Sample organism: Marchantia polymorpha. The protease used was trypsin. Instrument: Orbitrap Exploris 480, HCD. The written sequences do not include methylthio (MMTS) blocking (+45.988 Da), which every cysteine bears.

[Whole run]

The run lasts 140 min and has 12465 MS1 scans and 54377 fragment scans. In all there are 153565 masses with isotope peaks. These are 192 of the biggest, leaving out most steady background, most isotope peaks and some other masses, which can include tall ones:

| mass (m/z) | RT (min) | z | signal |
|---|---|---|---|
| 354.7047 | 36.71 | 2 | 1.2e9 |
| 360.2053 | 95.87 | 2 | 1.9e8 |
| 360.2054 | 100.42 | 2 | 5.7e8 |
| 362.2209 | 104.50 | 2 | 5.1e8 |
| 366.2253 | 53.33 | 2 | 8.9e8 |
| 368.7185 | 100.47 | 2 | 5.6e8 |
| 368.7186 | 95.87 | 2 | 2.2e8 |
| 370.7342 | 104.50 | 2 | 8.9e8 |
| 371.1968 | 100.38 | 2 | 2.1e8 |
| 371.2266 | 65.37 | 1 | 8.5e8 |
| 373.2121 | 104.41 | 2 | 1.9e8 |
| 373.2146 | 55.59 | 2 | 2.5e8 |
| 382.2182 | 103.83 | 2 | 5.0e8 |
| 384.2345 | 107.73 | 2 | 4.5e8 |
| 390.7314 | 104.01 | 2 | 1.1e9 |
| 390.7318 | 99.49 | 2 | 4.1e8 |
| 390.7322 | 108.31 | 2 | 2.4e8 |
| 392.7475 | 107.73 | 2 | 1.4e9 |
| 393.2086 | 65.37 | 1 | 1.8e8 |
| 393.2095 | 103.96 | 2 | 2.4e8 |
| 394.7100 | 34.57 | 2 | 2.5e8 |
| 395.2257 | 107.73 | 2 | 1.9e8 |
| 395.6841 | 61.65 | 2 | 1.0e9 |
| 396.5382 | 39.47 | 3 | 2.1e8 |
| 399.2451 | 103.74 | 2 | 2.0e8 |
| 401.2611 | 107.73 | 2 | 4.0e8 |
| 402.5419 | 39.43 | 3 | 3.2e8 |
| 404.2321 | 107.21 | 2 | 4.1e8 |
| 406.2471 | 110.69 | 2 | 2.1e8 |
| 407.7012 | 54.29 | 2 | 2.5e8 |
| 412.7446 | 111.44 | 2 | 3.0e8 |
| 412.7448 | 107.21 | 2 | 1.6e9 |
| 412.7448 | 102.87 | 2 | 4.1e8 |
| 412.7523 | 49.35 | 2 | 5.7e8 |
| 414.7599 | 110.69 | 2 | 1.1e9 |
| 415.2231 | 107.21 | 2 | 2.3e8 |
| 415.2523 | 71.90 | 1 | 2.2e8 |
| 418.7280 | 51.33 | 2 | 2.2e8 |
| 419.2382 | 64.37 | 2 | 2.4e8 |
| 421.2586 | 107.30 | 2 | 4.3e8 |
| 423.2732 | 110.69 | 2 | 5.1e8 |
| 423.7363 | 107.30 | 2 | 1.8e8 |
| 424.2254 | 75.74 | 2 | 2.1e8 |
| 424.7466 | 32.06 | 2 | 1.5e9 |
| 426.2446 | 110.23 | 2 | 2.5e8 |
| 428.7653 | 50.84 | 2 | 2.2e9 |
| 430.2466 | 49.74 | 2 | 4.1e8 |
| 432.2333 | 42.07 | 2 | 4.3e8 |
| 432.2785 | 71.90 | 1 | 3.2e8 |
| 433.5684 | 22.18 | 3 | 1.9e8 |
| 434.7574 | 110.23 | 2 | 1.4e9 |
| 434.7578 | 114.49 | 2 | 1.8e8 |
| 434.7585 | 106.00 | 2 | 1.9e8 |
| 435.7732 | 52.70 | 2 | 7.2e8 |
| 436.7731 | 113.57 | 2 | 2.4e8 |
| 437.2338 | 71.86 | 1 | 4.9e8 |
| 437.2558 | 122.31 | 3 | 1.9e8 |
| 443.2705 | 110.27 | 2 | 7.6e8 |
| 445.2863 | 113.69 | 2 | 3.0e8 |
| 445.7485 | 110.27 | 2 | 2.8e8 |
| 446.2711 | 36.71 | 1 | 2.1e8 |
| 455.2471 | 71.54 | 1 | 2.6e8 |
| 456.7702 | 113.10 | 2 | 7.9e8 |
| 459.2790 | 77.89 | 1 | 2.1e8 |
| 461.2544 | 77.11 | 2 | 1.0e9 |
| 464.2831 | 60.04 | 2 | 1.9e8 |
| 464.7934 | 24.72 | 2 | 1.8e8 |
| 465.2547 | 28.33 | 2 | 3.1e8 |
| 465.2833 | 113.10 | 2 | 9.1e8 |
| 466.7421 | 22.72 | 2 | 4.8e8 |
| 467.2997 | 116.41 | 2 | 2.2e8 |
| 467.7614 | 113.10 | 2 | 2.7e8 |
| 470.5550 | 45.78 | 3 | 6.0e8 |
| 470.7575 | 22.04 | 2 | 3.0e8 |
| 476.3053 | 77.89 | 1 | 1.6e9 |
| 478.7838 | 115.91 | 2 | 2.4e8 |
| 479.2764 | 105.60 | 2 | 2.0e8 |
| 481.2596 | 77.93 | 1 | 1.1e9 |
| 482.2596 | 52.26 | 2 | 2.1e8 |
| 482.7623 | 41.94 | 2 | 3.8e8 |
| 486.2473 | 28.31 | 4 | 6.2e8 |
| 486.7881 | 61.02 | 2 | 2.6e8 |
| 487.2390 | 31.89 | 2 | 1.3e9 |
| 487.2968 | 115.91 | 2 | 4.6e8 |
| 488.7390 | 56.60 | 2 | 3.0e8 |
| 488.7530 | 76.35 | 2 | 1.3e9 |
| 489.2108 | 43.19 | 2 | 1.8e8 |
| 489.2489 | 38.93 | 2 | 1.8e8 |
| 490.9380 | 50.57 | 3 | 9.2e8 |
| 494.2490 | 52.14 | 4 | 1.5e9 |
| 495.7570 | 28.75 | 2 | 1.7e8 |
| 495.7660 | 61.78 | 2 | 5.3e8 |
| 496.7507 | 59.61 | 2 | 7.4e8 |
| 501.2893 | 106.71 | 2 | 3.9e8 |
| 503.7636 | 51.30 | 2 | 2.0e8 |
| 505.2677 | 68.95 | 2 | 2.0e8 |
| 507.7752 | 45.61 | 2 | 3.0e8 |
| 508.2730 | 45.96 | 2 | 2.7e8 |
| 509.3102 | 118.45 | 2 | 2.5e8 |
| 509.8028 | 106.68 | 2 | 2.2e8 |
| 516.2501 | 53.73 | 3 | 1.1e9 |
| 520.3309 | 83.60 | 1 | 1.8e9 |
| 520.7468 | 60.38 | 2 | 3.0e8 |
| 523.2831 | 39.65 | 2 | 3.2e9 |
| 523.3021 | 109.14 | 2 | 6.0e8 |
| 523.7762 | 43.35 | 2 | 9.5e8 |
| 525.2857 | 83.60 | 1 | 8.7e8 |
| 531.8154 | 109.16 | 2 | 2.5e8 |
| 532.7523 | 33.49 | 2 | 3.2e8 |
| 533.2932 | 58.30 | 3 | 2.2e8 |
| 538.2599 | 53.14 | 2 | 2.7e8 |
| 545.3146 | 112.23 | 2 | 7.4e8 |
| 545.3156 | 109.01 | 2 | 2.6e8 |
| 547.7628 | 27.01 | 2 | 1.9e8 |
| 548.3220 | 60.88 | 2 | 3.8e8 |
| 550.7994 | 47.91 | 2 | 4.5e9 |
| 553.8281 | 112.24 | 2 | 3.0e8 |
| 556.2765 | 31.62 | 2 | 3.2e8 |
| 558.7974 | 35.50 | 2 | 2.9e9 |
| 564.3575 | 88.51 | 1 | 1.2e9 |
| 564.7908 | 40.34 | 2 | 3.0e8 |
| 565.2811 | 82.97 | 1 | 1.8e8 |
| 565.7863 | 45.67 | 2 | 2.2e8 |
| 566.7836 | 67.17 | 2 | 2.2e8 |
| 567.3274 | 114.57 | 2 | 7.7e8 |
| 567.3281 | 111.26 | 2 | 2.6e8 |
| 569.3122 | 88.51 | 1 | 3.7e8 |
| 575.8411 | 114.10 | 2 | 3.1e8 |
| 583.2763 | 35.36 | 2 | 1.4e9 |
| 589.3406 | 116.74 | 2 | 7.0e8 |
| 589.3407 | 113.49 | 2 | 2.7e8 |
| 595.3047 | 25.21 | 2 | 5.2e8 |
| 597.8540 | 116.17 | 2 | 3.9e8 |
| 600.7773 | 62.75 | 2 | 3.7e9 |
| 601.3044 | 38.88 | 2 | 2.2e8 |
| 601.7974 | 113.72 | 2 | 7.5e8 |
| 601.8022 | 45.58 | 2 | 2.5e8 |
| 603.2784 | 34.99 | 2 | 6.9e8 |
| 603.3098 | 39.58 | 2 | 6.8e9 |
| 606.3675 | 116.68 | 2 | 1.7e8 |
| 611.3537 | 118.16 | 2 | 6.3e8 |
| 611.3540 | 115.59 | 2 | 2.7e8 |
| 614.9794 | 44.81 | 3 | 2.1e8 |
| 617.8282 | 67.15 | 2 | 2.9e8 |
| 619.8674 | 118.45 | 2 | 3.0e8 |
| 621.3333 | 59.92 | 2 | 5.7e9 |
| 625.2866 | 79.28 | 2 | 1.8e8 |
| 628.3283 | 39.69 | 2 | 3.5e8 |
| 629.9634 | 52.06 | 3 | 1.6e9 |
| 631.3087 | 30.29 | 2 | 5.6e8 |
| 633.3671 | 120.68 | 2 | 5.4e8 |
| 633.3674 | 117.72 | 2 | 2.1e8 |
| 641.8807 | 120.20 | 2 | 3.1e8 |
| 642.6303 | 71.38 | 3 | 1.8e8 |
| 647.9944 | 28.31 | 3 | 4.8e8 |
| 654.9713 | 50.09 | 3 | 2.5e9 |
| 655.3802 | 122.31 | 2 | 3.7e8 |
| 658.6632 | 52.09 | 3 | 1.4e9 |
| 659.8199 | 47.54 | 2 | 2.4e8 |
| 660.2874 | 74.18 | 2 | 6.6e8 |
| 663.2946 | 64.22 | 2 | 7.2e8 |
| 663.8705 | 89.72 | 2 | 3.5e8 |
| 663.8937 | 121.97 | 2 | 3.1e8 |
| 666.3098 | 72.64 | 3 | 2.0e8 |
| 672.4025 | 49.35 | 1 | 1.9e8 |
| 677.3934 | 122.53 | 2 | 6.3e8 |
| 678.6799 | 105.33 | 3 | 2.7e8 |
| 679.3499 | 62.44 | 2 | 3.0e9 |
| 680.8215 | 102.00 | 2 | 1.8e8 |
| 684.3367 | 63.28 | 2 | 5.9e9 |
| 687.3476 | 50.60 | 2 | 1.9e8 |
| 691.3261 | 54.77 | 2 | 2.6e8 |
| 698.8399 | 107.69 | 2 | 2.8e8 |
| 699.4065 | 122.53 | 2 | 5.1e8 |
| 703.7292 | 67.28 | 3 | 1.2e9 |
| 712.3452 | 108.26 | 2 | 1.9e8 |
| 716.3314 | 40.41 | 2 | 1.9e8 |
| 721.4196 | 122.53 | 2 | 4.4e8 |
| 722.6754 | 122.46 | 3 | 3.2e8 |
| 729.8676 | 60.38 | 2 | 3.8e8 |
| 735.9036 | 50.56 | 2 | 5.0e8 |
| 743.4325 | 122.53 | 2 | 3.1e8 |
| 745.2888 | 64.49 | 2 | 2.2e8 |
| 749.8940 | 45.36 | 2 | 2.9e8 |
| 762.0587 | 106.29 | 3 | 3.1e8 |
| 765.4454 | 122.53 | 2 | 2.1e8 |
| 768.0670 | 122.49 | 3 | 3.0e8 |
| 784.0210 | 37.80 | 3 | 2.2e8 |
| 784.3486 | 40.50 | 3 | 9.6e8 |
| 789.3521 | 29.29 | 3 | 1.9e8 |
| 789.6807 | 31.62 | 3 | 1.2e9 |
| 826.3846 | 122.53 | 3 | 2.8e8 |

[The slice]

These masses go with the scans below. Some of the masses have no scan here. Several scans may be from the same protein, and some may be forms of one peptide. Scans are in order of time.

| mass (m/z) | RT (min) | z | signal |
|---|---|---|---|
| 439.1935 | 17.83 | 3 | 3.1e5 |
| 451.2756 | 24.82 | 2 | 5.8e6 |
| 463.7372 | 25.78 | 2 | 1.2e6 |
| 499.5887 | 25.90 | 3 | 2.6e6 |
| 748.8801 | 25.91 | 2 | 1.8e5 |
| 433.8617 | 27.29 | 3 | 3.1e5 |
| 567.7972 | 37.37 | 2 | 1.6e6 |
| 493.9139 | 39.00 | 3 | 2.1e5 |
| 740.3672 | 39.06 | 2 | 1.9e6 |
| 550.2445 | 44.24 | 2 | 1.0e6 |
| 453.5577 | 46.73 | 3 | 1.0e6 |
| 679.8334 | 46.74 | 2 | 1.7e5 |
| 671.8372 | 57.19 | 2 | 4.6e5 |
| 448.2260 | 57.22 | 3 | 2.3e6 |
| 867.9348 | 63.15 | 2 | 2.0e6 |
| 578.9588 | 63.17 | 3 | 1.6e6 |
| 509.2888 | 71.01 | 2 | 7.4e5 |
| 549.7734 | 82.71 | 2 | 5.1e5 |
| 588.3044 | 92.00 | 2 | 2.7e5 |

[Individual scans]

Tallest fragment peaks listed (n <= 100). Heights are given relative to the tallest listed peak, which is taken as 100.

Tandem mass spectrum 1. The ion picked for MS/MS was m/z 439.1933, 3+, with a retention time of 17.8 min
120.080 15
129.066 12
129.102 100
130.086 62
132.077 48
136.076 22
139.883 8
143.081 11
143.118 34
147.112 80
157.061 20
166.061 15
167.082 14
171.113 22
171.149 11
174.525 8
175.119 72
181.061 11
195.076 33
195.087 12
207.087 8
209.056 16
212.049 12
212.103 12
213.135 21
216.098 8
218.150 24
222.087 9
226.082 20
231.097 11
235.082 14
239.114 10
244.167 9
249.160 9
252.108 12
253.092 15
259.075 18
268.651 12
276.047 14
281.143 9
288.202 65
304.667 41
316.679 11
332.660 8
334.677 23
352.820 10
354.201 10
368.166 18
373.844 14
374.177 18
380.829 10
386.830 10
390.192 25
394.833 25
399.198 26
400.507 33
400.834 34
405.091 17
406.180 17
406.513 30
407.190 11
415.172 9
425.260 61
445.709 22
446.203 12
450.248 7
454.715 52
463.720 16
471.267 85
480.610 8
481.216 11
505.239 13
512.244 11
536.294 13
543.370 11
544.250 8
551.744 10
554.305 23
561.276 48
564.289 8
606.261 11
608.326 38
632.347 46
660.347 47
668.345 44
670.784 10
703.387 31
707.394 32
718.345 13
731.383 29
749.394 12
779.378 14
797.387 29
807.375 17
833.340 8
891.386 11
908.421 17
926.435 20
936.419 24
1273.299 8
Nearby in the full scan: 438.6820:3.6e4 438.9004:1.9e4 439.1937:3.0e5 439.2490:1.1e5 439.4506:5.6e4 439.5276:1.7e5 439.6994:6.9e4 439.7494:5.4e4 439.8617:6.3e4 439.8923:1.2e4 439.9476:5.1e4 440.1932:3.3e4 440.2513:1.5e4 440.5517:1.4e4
Identified fragments:
175.119  y1
213.135  y3++
226.082  b2-NH3
268.651  y4-H2O++
288.202  y2
334.677  y5++
390.192  y6-H2O++
399.198  y6++
425.260  y3
454.715  y7-H2O++
463.720  y7++
536.294  y4-H2O
554.305  y4
668.345  y5
779.378  y6-H2O
797.387  y6
908.421  y7-H2O
926.435  y7
Shortlist:
1. NQM(+15.99)EENEHLR [0.99]

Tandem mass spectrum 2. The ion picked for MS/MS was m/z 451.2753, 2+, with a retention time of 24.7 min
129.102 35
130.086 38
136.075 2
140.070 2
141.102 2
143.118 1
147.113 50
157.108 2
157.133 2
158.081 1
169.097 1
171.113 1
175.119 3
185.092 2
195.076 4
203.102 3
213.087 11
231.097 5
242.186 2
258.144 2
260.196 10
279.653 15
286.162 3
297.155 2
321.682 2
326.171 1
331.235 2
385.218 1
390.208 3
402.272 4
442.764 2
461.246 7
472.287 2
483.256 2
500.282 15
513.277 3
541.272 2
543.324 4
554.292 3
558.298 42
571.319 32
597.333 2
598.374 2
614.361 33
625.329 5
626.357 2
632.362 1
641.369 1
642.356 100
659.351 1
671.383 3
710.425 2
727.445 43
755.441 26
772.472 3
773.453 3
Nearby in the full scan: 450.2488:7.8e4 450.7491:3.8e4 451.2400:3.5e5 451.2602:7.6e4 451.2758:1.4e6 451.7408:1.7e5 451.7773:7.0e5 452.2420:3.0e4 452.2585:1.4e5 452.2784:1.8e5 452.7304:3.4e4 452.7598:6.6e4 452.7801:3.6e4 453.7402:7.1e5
Identified fragments:
129.102  y1-H2O
130.086  y1-NH3
147.113  y1
242.186  y2-H2O
260.196  y2
286.162  b5++
321.682  b6++
331.235  y3
402.272  y4
442.764  precursor-NH3++
472.287  a4
483.256  b4-NH3
500.282  b4
543.324  a5
554.292  b5-NH3
571.319  b5
614.361  a6
625.329  b6-NH3
632.362  y6
642.356  b6
727.445  a7
755.441  b7
Shortlist:
1. RLTEAAIK [0.80]
2. RLTEAALK [0.15]
Probable co-eluting peptide: ETIPAQSR, charge 2, m/z 451.24; its peaks: y1 175.119, b2 231.097, y3 390.208, y4 461.246, y5 558.298, y6 671.383

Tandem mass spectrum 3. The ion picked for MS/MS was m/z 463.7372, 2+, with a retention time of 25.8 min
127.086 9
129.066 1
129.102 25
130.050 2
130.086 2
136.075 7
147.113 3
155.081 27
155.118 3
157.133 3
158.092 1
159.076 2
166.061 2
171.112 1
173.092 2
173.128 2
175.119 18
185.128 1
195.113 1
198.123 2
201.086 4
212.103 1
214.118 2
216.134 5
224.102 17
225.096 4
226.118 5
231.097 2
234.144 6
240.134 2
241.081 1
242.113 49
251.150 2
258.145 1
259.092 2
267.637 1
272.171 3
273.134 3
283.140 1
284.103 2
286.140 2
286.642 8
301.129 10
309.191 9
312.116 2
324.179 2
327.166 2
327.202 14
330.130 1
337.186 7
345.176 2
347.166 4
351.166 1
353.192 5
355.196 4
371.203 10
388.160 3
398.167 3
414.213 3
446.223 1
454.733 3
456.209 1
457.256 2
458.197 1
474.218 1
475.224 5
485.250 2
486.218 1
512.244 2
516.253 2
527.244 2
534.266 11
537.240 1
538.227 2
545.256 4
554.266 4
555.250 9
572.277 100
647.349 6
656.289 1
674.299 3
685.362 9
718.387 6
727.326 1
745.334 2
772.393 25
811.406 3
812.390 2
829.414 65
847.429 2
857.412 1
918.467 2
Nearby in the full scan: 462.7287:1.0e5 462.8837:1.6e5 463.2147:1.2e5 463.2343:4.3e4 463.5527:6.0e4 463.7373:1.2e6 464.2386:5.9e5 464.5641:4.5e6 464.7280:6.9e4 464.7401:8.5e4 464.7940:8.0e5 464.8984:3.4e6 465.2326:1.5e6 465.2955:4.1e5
Identified fragments:
127.086  a2
155.081  b2
158.092  y1-NH3
175.119  y1
198.123  int PQ-CO
214.118  a3
224.102  b3-H2O
226.118  int PQ
240.134  int GSL-H2O
242.113  b3
258.145  int GSL
283.140  int PQG
286.642  y5++
327.202  a4
337.186  b4-H2O
347.166  y3
355.196  b4
398.167  int PQGD
454.733  precursor-H2O++
458.197  y4-NH3
475.224  y4
554.266  y5-H2O
555.250  y5-NH3
572.277  y5
685.362  y6
772.393  y7
811.406  y8-H2O
812.390  y8-NH3
829.414  y8
Shortlist:
1. PGSLPQGDR [0.99]

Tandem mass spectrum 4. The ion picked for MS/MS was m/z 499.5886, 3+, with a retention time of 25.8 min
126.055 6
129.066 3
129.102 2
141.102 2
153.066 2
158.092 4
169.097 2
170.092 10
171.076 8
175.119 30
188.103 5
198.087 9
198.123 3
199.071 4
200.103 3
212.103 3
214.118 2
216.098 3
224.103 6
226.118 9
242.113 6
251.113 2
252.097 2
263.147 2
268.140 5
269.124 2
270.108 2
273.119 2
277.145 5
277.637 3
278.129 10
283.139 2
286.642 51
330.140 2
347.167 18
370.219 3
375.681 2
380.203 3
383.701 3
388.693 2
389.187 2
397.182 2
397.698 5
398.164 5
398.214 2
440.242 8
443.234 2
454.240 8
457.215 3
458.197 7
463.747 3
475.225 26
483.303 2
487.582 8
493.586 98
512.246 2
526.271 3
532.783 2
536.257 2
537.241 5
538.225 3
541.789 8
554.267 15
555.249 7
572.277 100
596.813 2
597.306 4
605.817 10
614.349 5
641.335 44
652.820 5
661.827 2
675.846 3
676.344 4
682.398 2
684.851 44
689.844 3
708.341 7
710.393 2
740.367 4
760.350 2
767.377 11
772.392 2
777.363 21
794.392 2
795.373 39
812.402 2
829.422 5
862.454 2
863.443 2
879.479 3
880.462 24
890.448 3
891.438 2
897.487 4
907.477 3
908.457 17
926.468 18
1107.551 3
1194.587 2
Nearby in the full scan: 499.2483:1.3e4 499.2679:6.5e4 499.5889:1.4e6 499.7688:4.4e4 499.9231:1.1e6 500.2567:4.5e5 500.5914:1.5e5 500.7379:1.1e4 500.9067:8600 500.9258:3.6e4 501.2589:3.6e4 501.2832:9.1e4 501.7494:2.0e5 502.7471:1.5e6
Compared with scan 3, this peptide measures about 570.28 Da heavier. Recurring here: that scan's y1, y3, y4, y5, y5++, y7 and y8. Shifted by that mass: scan 3's b3 to 812.402 (b8 here).
Identified fragments:
158.092  y1-NH3
175.119  y1
188.103  a2
198.087  b2-H2O
198.123  int PQ-CO
199.071  b2-NH3
200.103  int AQ
216.098  b2
224.103  int PGS-H2O
226.118  int PQ
242.113  int PGS
269.124  b3-H2O
270.108  b3-NH3
273.119  y2-NH3
277.145  b5-H2O++
277.637  b5-NH3++
278.129  y5-NH3++
283.139  int PQG
286.642  y5++
330.140  y3-NH3
347.167  y3
397.182  b4-H2O
397.698  b8-H2O++
398.164  b4-NH3
398.214  int RPGS
443.234  int SAQR
454.240  b9-H2O++
457.215  y4-H2O
458.197  y4-NH3
475.225  y4
493.586  precursor-H2O+++
532.783  y10-H2O++
541.789  y10++
554.267  b5-NH3
555.249  y5-NH3
572.277  y5
596.813  y11-H2O++
597.306  y11-NH3++
605.817  y11++
641.335  y12++
652.820  b13-H2O++
661.827  b13++
675.846  y13-H2O++
676.344  y13-NH3++
684.851  y13++
708.341  b7-NH3
772.392  y7
794.392  b8-H2O
795.373  b8-NH3
812.402  b8
829.422  y8
907.477  b9-H2O
908.457  b9-NH3
926.468  y9
Shortlist:
1. QSAQRPGSLPQGDR [0.99]

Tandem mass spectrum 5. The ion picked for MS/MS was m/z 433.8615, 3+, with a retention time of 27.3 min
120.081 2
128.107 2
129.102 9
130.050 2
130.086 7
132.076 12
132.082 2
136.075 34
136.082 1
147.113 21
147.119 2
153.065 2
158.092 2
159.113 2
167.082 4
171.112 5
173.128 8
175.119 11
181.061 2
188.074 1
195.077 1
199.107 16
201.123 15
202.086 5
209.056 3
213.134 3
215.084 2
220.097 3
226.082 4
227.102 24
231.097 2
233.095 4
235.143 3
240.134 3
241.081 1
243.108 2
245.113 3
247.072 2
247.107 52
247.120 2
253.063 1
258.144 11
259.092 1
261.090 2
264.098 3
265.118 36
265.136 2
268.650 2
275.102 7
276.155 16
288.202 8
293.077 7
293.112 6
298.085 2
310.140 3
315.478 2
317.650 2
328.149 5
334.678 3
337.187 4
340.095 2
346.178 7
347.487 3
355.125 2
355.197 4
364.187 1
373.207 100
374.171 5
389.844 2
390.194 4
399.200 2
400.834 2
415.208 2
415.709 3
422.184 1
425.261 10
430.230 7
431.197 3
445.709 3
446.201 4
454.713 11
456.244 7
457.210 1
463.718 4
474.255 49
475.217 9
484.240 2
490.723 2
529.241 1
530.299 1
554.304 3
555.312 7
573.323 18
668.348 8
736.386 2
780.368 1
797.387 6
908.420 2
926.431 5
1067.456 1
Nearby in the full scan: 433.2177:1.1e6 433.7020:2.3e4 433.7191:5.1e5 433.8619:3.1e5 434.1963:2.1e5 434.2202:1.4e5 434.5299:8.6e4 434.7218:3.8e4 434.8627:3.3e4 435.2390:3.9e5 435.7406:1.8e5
Relative to scan 1, this peptide measures about 16.00 Da lighter. Shared peaks include that scan's y3++, y4, y5, y5++, y6, y6++, y7 and y7++.
Identified fragments:
158.092  y1-NH3
175.119  y1
213.134  y3++
226.082  b2-NH3
243.108  b2
268.650  y4-H2O++
288.202  y2
334.678  y5++
390.194  y6-H2O++
399.200  y6++
425.261  y3
454.713  y7-H2O++
463.718  y7++
529.241  y8++
554.304  y4
668.348  y5
780.368  y6-NH3
797.387  y6
908.420  y7-H2O
926.431  y7
Shortlist:
1. NQMEENEHLR [0.90]

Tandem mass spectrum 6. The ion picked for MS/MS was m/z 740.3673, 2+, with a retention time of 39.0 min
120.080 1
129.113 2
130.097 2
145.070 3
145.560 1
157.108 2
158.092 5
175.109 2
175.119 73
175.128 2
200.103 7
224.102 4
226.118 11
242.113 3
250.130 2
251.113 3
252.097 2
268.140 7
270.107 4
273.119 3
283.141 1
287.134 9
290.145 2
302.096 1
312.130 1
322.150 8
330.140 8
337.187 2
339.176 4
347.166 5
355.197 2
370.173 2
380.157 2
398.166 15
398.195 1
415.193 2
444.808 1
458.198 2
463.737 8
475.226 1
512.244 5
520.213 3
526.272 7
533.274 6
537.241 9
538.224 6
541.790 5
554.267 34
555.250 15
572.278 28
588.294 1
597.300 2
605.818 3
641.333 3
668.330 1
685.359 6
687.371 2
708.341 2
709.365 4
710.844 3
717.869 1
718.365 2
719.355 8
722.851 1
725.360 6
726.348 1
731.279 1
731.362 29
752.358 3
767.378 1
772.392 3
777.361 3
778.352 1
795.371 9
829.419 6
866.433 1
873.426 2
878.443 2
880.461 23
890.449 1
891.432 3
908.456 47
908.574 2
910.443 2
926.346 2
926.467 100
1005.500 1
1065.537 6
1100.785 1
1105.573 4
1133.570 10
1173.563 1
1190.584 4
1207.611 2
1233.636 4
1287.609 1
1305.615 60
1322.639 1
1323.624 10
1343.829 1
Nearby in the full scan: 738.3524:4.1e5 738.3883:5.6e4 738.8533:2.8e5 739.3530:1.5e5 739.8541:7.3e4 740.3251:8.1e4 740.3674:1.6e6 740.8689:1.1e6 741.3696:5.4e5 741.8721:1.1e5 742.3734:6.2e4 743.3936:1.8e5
Compared with scan 4, this peptide measures about 17.02 Da lighter. Recurring here: scan 4's y4, y5, y7, y8, y9, y10++, y11++ and y12++. Shifted by that mass: scan 4's b8 to 795.371.
Identified fragments:
129.113  imm R
157.108  y1-H2O
158.092  y1-NH3
175.119  y1
200.103  int AQ
226.118  int PQ
242.113  a3
252.097  b3-H2O
270.107  b3
273.119  y2-NH3
283.141  int PQG
287.134  int SAQ
290.145  y2
330.140  y3-NH3
347.166  y3
355.197  int PGSL
370.173  a4
380.157  b4-H2O
398.166  b4
398.195  b8++
458.198  y4-NH3
463.737  y9++
475.226  y4
526.272  a5
533.274  y10-NH3++
537.241  b5-NH3
541.790  y10++
554.267  b5
555.250  y5-NH3
572.278  y5
597.300  y11-NH3++
605.818  y11++
641.333  y12++
668.330  y6-NH3
685.359  y6
708.341  b7
731.362  precursor-H2O++
767.378  a8
772.392  y7
777.361  b8-H2O
778.352  b8-NH3
795.371  b8
829.419  y8
880.461  a9
890.449  b9-H2O
891.432  b9-NH3
908.456  b9
926.467  y9
1005.500  b10
1065.537  y10-NH3
1105.573  a11
1133.570  b11
1173.563  b12-NH3
1190.584  b12
1287.609  b13-H2O
1305.615  b13
Shortlist:
1. (-17.03)-QSAQRPGSLPQGDR [0.99]

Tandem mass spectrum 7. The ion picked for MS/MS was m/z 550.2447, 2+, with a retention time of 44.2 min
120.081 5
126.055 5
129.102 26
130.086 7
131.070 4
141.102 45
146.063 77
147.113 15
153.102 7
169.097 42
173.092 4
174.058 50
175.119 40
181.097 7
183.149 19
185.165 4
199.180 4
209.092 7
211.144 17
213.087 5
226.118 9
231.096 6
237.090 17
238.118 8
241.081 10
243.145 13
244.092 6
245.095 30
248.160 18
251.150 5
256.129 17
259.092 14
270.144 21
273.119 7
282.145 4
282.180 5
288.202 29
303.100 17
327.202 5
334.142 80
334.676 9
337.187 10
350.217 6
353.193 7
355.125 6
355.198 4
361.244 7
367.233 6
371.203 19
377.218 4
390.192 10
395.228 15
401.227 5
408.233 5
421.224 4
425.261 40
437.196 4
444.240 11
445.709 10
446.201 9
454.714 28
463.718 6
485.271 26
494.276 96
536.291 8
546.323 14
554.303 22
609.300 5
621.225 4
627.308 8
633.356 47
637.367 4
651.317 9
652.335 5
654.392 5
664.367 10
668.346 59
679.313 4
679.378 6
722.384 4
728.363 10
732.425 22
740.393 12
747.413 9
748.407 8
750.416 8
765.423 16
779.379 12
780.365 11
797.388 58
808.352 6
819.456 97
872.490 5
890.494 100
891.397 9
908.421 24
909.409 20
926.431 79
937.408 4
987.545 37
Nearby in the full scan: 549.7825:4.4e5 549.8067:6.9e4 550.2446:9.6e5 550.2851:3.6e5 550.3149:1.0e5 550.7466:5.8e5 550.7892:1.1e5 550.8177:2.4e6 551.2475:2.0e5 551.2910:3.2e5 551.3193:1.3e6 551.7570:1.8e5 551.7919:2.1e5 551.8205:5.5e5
Against scan 5, this peptide measures about 200.09 Da lighter. The peaks in common include that scan's y2, y3, y4, y5, y5++, y6, y7 and y7++.
Identified fragments:
146.063  a1
174.058  b1
175.119  y1
288.202  y2
303.100  b2
334.676  y5++
390.192  y6-H2O++
408.233  y3-NH3
425.261  y3
454.714  y7-H2O++
463.718  y7++
536.291  y4-H2O
554.303  y4
651.317  y5-NH3
668.346  y5
779.379  y6-H2O
780.365  y6-NH3
797.388  y6
908.421  y7-H2O
909.409  y7-NH3
926.431  y7
Shortlist:
1. (+42.01)-MEENEHLR [0.99]
Probable co-eluting peptide: IPASVSGQITK, charge 2, m/z 550.82; its peaks: y1 147.113, b2 211.144, y2 248.160, b3 282.180, y3 361.244, y5 546.323, y6 633.356, y7 732.425, b8 740.393, y8 819.456, y9 890.494, y10 987.545

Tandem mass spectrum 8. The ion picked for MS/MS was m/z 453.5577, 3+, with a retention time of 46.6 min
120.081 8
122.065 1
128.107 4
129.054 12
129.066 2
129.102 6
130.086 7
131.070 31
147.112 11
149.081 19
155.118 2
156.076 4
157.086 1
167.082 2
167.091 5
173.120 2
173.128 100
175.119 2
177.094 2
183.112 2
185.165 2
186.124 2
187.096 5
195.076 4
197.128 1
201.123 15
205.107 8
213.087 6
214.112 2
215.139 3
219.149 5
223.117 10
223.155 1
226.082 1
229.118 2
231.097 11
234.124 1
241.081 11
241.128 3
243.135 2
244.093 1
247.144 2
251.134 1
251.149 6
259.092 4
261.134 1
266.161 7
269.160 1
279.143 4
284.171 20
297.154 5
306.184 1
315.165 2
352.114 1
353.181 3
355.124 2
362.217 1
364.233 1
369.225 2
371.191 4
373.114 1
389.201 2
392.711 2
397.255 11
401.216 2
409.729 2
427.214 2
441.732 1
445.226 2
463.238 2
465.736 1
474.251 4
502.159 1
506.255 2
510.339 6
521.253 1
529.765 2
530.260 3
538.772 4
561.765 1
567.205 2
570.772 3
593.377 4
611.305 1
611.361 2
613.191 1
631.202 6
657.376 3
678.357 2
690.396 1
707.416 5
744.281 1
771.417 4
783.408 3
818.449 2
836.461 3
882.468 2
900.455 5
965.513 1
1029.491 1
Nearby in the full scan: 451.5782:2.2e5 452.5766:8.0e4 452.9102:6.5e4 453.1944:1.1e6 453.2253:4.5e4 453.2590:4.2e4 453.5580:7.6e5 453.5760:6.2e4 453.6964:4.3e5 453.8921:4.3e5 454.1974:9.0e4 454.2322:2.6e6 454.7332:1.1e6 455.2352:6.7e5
Identified fragments:
129.102  y1-H2O
130.086  y1-NH3
147.112  y1
173.128  a2
183.112  b2-H2O
201.123  b2
266.161  y2-H2O
284.171  y2
364.233  int ILH
397.255  y3
441.732  y7-H2O++
510.339  y4
570.772  y9-H2O++
593.377  y5-CH4SO
657.376  y5
707.416  y6-CH4SO
771.417  y6
836.461  y7-CH4SO
900.455  y7
Shortlist:
1. SLEEENM(+15.99)ILHK [0.99]

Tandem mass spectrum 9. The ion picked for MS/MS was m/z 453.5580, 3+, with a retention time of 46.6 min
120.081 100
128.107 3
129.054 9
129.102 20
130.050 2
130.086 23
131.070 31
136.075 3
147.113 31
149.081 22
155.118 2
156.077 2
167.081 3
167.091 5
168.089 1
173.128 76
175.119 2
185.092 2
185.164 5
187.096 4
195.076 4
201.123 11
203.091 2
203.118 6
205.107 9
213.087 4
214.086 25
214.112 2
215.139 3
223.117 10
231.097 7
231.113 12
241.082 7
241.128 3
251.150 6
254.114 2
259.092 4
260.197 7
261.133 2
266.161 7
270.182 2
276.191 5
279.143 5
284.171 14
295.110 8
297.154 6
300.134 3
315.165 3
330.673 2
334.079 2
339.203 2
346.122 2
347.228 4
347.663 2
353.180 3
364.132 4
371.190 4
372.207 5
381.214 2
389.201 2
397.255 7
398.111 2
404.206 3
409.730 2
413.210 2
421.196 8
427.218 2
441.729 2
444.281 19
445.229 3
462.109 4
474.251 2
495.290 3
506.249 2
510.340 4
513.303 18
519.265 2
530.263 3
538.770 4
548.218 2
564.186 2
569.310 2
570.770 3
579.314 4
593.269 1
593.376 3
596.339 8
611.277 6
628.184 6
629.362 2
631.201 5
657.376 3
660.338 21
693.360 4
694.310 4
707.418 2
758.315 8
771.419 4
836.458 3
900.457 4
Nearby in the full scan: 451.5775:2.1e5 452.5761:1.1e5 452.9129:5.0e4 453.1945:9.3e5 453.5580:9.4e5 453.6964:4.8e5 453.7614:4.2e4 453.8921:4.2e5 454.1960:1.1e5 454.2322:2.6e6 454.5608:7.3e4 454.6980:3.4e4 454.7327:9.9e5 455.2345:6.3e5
The same precursor as scan 8 and at about the same time. The peaks in common include scan 8's b2, y1, y2, y3, y4, y5, y6 and y7.
Identified fragments:
129.102  y1-H2O
130.086  y1-NH3
147.113  y1
173.128  a2
201.123  b2
266.161  y2-H2O
284.171  y2
397.255  y3
441.729  y7-H2O++
506.249  y8-H2O++
510.340  y4
570.770  y9-H2O++
593.376  y5-CH4SO
657.376  y5
707.418  y6-CH4SO
771.419  y6
836.458  y7-CH4SO
900.457  y7
Shortlist:
1. SLEEENM(+15.99)ILHK [0.99]

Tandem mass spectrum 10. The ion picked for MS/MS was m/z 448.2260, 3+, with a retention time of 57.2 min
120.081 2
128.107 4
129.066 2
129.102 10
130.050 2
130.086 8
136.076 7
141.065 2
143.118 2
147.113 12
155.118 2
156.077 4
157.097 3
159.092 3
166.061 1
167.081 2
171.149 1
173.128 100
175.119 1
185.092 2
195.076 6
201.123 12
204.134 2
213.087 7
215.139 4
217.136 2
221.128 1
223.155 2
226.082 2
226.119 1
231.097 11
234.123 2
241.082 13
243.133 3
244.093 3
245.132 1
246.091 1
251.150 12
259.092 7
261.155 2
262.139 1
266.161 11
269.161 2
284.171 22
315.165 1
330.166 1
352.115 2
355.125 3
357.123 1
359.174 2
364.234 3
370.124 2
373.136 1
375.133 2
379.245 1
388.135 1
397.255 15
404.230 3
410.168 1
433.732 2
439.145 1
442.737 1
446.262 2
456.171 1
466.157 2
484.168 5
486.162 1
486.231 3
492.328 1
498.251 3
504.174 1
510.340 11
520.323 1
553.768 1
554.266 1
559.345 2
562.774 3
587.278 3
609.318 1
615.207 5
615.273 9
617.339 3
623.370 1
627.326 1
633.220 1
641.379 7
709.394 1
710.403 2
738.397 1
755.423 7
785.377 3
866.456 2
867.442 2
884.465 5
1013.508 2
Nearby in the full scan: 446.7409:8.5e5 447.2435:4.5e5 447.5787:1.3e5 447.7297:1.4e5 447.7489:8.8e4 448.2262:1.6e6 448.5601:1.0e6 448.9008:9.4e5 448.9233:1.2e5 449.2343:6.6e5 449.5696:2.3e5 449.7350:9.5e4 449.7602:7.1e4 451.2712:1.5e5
Relative to scan 8, the neutral mass is about 16.00 Da lighter. Recurring here: that scan's b2, y1, y2, y3 and y4. Shifted by that mass: scan 8's y5 to 641.379, y6 to 755.423, y7 to 884.465.
Identified fragments:
129.102  y1-H2O
130.086  y1-NH3
147.113  y1
173.128  a2
201.123  b2
215.139  int LE-CO
217.136  int MI-CO
223.155  int LH-CO
226.082  int EN-H2O
231.097  int EE-CO
241.082  int EE-H2O
243.133  int LE
244.093  int EN
245.132  int MI
246.091  int NM
251.150  int LH
259.092  int EE
266.161  y2-H2O
284.171  y2
330.166  b3
355.125  int EEN-H2O
357.123  int ENM-H2O
359.174  int NMI
364.234  int ILH
370.124  int EEE-H2O
373.136  int EEN
375.133  int ENM
379.245  y3-H2O
388.135  int EEE
397.255  y3
433.732  y7-H2O++
442.737  y7++
492.328  y4-H2O
498.251  y8-H2O++
504.174  int EENM
510.340  y4
562.774  y9-H2O++
641.379  y5
738.397  y6-NH3
755.423  y6
866.456  y7-H2O
867.442  y7-NH3
884.465  y7
1013.508  y8
Shortlist:
1. SLEEENMILHK [0.99]

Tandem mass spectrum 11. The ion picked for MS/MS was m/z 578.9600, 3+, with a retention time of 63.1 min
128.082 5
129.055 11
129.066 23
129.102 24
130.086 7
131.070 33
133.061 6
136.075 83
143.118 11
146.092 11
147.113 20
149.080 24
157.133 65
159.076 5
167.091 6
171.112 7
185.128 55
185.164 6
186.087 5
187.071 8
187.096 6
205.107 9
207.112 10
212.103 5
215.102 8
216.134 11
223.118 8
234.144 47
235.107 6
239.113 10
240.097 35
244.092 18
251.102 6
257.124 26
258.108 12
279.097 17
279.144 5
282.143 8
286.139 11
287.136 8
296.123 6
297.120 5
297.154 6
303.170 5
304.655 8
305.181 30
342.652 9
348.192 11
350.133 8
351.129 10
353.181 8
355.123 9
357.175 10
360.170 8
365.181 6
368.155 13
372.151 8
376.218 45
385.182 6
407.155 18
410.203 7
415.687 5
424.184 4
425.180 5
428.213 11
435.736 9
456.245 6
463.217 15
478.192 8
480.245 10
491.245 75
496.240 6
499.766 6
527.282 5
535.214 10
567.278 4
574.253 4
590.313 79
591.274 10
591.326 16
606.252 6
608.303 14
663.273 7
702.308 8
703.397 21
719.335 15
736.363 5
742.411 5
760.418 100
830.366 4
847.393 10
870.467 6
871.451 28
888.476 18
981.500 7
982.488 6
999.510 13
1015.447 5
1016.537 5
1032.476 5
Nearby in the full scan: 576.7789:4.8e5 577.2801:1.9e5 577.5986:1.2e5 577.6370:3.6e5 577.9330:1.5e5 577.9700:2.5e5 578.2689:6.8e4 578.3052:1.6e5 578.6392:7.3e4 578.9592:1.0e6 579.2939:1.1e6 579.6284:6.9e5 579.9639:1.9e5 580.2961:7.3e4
Identified fragments:
129.102  y1-H2O
130.086  y1-NH3
136.075  imm Y
143.118  int GL-CO
147.113  y1
157.133  a2
159.076  int AS
171.112  int GL
185.128  b2
186.087  int QG
187.071  int DA
207.112  int AY-CO
215.102  int VD
216.134  y2-H2O
234.144  y2
235.107  int AY
244.092  int DQ
251.102  int YD-CO
257.124  int QQ
258.108  int DAA
279.097  int YD
286.139  int VDA
305.181  y3
348.192  b3
350.133  int AYD
357.175  int VDAA
372.151  int DQQ
376.218  y4
385.182  int QQQ
407.155  int YDQ
435.736  y9-H2O++
463.217  b4
478.192  int AYDQ
491.245  y5
499.766  y10-H2O++
535.214  int YDQQ
574.253  b5-NH3
590.313  y6
591.274  b5
702.308  b6-NH3
703.397  y7
719.335  b6
742.411  y8-H2O
760.418  y8
830.366  b7-NH3
847.393  b7
870.467  y9-H2O
871.451  y9-NH3
888.476  y9
999.510  y10-NH3
1015.447  b9-NH3
1016.537  y10
1032.476  b9
Shortlist:
1. LAYDQQQQGLVDAASK [0.99]

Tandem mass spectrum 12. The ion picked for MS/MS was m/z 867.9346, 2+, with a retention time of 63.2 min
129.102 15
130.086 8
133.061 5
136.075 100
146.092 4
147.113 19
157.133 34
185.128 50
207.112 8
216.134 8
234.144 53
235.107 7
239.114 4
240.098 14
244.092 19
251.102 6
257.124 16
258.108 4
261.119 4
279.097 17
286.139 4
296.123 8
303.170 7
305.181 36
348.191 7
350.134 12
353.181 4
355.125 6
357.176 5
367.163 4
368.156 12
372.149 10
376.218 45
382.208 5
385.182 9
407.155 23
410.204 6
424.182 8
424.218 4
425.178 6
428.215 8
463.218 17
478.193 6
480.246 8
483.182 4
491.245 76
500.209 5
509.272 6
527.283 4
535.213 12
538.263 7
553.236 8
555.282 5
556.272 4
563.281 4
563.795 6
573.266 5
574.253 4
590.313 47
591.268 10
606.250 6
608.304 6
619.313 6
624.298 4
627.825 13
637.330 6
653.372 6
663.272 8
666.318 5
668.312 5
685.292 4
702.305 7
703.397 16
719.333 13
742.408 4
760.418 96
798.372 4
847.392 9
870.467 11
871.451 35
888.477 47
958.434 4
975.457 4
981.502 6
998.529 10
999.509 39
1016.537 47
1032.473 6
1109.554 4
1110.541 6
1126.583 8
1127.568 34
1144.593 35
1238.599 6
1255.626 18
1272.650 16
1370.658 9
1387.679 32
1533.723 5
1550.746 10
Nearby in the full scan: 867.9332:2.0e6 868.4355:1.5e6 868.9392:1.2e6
Same neutral mass as scan 11, at another charge and at about the same time. Shared peaks include scan 11's y3, y4, y5, y6, y7, y8, y9 and y10.
Identified fragments:
129.102  y1-H2O
130.086  y1-NH3
136.075  imm Y
147.113  y1
157.133  a2
185.128  b2
207.112  int AY-CO
216.134  y2-H2O
234.144  y2
235.107  int AY
244.092  int DQ
251.102  int YD-CO
257.124  int QQ
258.108  int DAA
279.097  int YD
286.139  int VDA
305.181  y3
348.191  b3
350.134  int AYD
357.176  int VDAA
372.149  int DQQ
376.218  y4
385.182  int QQQ
407.155  int YDQ
463.218  b4
478.193  int AYDQ
491.245  y5
500.209  int DQQQ
535.213  int YDQQ
563.795  y11-H2O++
573.266  b5-H2O
574.253  b5-NH3
590.313  y6
627.825  y12-H2O++
702.305  b6-NH3
703.397  y7
719.333  b6
742.408  y8-H2O
760.418  y8
847.392  b7
870.467  y9-H2O
871.451  y9-NH3
888.477  y9
975.457  b8
998.529  y10-H2O
999.509  y10-NH3
1016.537  y10
1032.473  b9
1126.583  y11-H2O
1144.593  y11
1255.626  y12-NH3
1272.650  y12
1370.658  y13-NH3
1387.679  y13
1533.723  y14-NH3
1550.746  y14
Shortlist:
1. LAYDQQQQGLVDAASK [0.99]

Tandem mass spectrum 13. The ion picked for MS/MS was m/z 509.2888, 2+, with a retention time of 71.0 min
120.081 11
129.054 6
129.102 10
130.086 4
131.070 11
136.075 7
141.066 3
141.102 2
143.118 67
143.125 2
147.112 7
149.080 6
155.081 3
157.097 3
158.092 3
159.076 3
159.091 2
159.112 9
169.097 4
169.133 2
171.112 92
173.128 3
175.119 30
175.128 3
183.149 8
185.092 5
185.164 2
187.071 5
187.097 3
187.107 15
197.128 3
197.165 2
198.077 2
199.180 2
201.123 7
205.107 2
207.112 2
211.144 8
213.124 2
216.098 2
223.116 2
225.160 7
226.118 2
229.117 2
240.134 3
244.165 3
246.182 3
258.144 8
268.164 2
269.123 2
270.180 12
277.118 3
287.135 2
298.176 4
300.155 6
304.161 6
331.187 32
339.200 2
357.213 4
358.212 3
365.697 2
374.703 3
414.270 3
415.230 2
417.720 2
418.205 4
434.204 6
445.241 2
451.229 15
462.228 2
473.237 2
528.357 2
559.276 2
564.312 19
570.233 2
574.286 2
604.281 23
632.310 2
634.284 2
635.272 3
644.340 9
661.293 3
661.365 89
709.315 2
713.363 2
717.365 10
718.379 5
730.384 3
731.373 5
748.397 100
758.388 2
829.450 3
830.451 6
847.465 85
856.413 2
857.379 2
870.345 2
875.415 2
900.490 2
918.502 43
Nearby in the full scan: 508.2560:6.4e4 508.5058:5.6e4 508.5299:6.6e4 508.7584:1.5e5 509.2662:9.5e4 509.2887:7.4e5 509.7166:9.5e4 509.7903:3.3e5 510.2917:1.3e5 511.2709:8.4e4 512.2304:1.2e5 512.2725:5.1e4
Identified fragments:
120.081  imm F
143.118  a2
157.097  int SP-CO
158.092  y1-NH3
159.112  int VS-CO
169.097  int VS-H2O
171.112  b2
175.119  y1
183.149  int PL-CO
185.092  int SP
187.107  int VS
211.144  int PL
240.134  int AVS-H2O
258.144  int AVS
270.180  b3
277.118  int FE
287.135  y2-NH3
298.176  int SPL
304.161  y2
331.187  y5++
339.200  b4-H2O
357.213  b4
358.212  int PLF
365.697  y6-H2O++
374.703  y6++
415.230  y7-H2O++
434.204  y3-NH3
445.241  int SPLF
451.229  y3
564.312  y4
644.340  y5-NH3
661.365  y5
730.384  y6-H2O
731.373  y6-NH3
748.397  y6
829.450  y7-H2O
847.465  y7
900.490  y8-H2O
918.502  y8
Shortlist:
1. VAVSPLFER [0.99]

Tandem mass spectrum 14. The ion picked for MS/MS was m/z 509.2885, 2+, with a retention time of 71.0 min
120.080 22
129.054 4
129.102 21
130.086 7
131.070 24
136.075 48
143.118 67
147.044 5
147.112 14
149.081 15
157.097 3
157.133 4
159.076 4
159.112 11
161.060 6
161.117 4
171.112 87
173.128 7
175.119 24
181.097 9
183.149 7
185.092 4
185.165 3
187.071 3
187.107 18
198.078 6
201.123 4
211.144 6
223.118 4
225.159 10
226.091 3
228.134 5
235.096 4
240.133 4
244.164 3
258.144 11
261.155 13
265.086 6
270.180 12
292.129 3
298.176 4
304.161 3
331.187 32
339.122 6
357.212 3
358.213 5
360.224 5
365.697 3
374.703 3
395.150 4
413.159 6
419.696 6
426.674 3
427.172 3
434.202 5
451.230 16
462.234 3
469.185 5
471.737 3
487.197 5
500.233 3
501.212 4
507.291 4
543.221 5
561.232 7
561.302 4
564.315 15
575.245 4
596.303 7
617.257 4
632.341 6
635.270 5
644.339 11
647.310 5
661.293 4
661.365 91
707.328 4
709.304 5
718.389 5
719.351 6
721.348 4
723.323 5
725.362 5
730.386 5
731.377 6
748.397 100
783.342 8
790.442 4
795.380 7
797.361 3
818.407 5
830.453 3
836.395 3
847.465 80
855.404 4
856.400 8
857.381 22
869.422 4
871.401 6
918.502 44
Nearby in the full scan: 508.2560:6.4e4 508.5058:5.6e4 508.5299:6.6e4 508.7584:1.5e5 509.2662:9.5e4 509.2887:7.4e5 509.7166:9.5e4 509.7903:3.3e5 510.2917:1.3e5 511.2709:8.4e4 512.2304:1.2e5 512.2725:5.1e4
The same precursor as scan 13 and at about the same time. The peaks in common include scan 13's y3, y4, y5, y5++, y6, y6++, y7 and y8.
Identified fragments:
120.080  imm F
143.118  a2
157.097  int SP-CO
159.112  int VS-CO
171.112  b2
175.119  y1
183.149  int PL-CO
185.092  int SP
187.107  int VS
211.144  int PL
240.133  int AVS-H2O
258.144  int AVS
270.180  b3
298.176  int SPL
304.161  y2
331.187  y5++
357.212  b4
358.213  int PLF
365.697  y6-H2O++
374.703  y6++
434.202  y3-NH3
451.230  y3
564.315  y4
644.339  y5-NH3
661.365  y5
730.386  y6-H2O
731.377  y6-NH3
748.397  y6
847.465  y7
918.502  y8
Shortlist:
1. VAVSPLFER [0.99]

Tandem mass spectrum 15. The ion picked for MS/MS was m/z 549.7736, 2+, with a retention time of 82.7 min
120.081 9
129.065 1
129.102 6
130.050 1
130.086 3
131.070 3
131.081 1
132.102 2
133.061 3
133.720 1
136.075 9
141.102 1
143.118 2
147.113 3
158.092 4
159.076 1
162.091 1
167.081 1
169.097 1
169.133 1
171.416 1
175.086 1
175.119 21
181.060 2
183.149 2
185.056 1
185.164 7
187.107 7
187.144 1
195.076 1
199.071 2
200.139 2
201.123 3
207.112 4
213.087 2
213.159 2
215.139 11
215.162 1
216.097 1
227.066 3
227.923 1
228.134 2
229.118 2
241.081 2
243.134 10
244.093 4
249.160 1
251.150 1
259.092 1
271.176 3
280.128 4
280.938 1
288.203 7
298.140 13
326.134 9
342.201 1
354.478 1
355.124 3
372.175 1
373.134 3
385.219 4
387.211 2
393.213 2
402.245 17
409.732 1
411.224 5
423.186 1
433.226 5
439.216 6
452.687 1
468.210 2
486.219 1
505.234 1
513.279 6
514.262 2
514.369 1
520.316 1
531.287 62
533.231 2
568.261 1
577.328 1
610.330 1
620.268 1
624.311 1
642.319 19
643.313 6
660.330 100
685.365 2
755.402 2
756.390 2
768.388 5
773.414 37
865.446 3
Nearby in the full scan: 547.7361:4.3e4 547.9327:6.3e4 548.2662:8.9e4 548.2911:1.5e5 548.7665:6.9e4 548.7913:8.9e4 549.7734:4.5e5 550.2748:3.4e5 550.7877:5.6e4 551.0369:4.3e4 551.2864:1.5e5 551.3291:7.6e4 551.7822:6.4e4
Identified fragments:
158.092  y1-NH3
175.119  y1
185.164  int VL-CO
199.071  a2
200.139  int NI-CO
213.159  int VL
215.139  int LE-CO
216.097  int EN-CO
227.066  b2
228.134  int NI
241.081  int EE-H2O
243.134  int LE
244.093  int EN
259.092  int EE
271.176  y2-NH3
288.203  y2
298.140  a3
326.134  b3
342.201  int VLE
355.124  int EEN-H2O
372.175  int LEE
373.134  int EEN
385.219  y3-NH3
387.211  y6++
402.245  y3
411.224  a4
439.216  b4
486.219  int LEEN
513.279  y4-H2O
514.262  y4-NH3
531.287  y4
568.261  b5
642.319  y5-H2O
660.330  y5
755.402  y6-H2O
756.390  y6-NH3
773.414  y6
Shortlist:
1. (-17.03)-QDVLEENIR [0.99]

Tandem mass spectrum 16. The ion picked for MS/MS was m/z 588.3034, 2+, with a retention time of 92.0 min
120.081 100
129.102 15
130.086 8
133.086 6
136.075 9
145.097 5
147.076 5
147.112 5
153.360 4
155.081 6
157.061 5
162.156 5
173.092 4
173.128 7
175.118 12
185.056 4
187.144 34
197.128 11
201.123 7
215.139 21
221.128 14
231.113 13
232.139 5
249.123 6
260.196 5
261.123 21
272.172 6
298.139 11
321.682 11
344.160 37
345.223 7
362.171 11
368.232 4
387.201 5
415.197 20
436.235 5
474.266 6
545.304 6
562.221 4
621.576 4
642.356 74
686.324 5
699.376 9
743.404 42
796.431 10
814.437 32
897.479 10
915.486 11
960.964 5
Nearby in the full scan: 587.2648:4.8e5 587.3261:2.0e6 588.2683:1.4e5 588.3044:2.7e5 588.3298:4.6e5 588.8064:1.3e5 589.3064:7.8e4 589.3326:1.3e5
Identified fragments:
120.081  imm F
145.097  int TA-CO
155.081  int TA-H2O
173.092  int TA
175.118  y1
221.128  int FT-CO
231.113  int FT-H2O
232.139  y2
249.123  int FT
261.123  b2
298.139  int PAE
321.682  y6++
344.160  b3-H2O
345.223  y3
362.171  b3
415.197  b4-H2O
474.266  y4
545.304  y5
642.356  y6
743.404  y7
796.431  y8-H2O
814.437  y8
897.479  y9-H2O
915.486  y9
Shortlist:
1. (+42.01)-AFTATPAELGR [0.99]

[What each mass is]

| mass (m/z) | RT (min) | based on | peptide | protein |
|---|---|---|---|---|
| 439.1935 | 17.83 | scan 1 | NQM(+15.99)EENEHLR | AIR9-like A9 domain-containing protein (A0AAF6AXQ5) |
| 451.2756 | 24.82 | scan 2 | RLTEAAIK (I or L uncertain) | AIR9-like A9 domain-containing protein (A0AAF6AXQ5) |
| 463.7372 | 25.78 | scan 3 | PGSLPQGDR | AIR9-like A9 domain-containing protein (A0AAF6AXQ5) |
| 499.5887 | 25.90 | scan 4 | QSAQRPGSLPQGDR | AIR9-like A9 domain-containing protein (A0AAF6AXQ5) |
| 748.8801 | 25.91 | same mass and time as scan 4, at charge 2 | QSAQRPGSLPQGDR | AIR9-like A9 domain-containing protein (A0AAF6AXQ5) |
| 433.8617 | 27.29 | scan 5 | NQMEENEHLR | AIR9-like A9 domain-containing protein (A0AAF6AXQ5) |
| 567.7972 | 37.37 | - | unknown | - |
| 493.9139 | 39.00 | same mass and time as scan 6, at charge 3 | (-17.03)-QSAQRPGSLPQGDR | AIR9-like A9 domain-containing protein (A0AAF6AXQ5) |
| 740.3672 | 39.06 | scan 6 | (-17.03)-QSAQRPGSLPQGDR | AIR9-like A9 domain-containing protein (A0AAF6AXQ5) |
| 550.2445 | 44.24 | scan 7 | (+42.01)-MEENEHLR | AIR9-like A9 domain-containing protein (A0AAF6AXQ5) |
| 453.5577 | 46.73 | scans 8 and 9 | SLEEENM(+15.99)ILHK | AIR9-like A9 domain-containing protein (A0AAF6AXQ5) |
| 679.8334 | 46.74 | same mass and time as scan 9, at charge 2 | SLEEENM(+15.99)ILHK | AIR9-like A9 domain-containing protein (A0AAF6AXQ5) |
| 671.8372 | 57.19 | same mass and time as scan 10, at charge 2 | SLEEENMILHK | AIR9-like A9 domain-containing protein (A0AAF6AXQ5) |
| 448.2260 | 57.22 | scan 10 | SLEEENMILHK | AIR9-like A9 domain-containing protein (A0AAF6AXQ5) |
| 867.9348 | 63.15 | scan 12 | LAYDQQQQGLVDAASK | AIR9-like A9 domain-containing protein (A0AAF6AXQ5) |
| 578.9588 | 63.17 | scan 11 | LAYDQQQQGLVDAASK | AIR9-like A9 domain-containing protein (A0AAF6AXQ5) |
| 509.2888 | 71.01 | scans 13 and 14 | VAVSPLFER | AIR9-like A9 domain-containing protein (A0AAF6AXQ5) |
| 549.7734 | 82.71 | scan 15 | (-17.03)-QDVLEENIR | AIR9-like A9 domain-containing protein (A0AAF6AXQ5) |
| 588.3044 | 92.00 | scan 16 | (+42.01)-AFTATPAELGR | AIR9-like A9 domain-containing protein (A0AAF6AXQ5) |

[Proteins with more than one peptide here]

- Scans 1, 2, 3, 4, 5, 6, 7, 8, 9, 10, 11, 12, 13, 14, 15 and 16: 10 peptides of AIR9-like A9 domain-containing protein (Mp_3g05520, A0AAF6AXQ5). These scans cover residues 2-12, 22-30, 102-111, 147-160, 308-326, 346-361 and 367-375 of its 815 residues.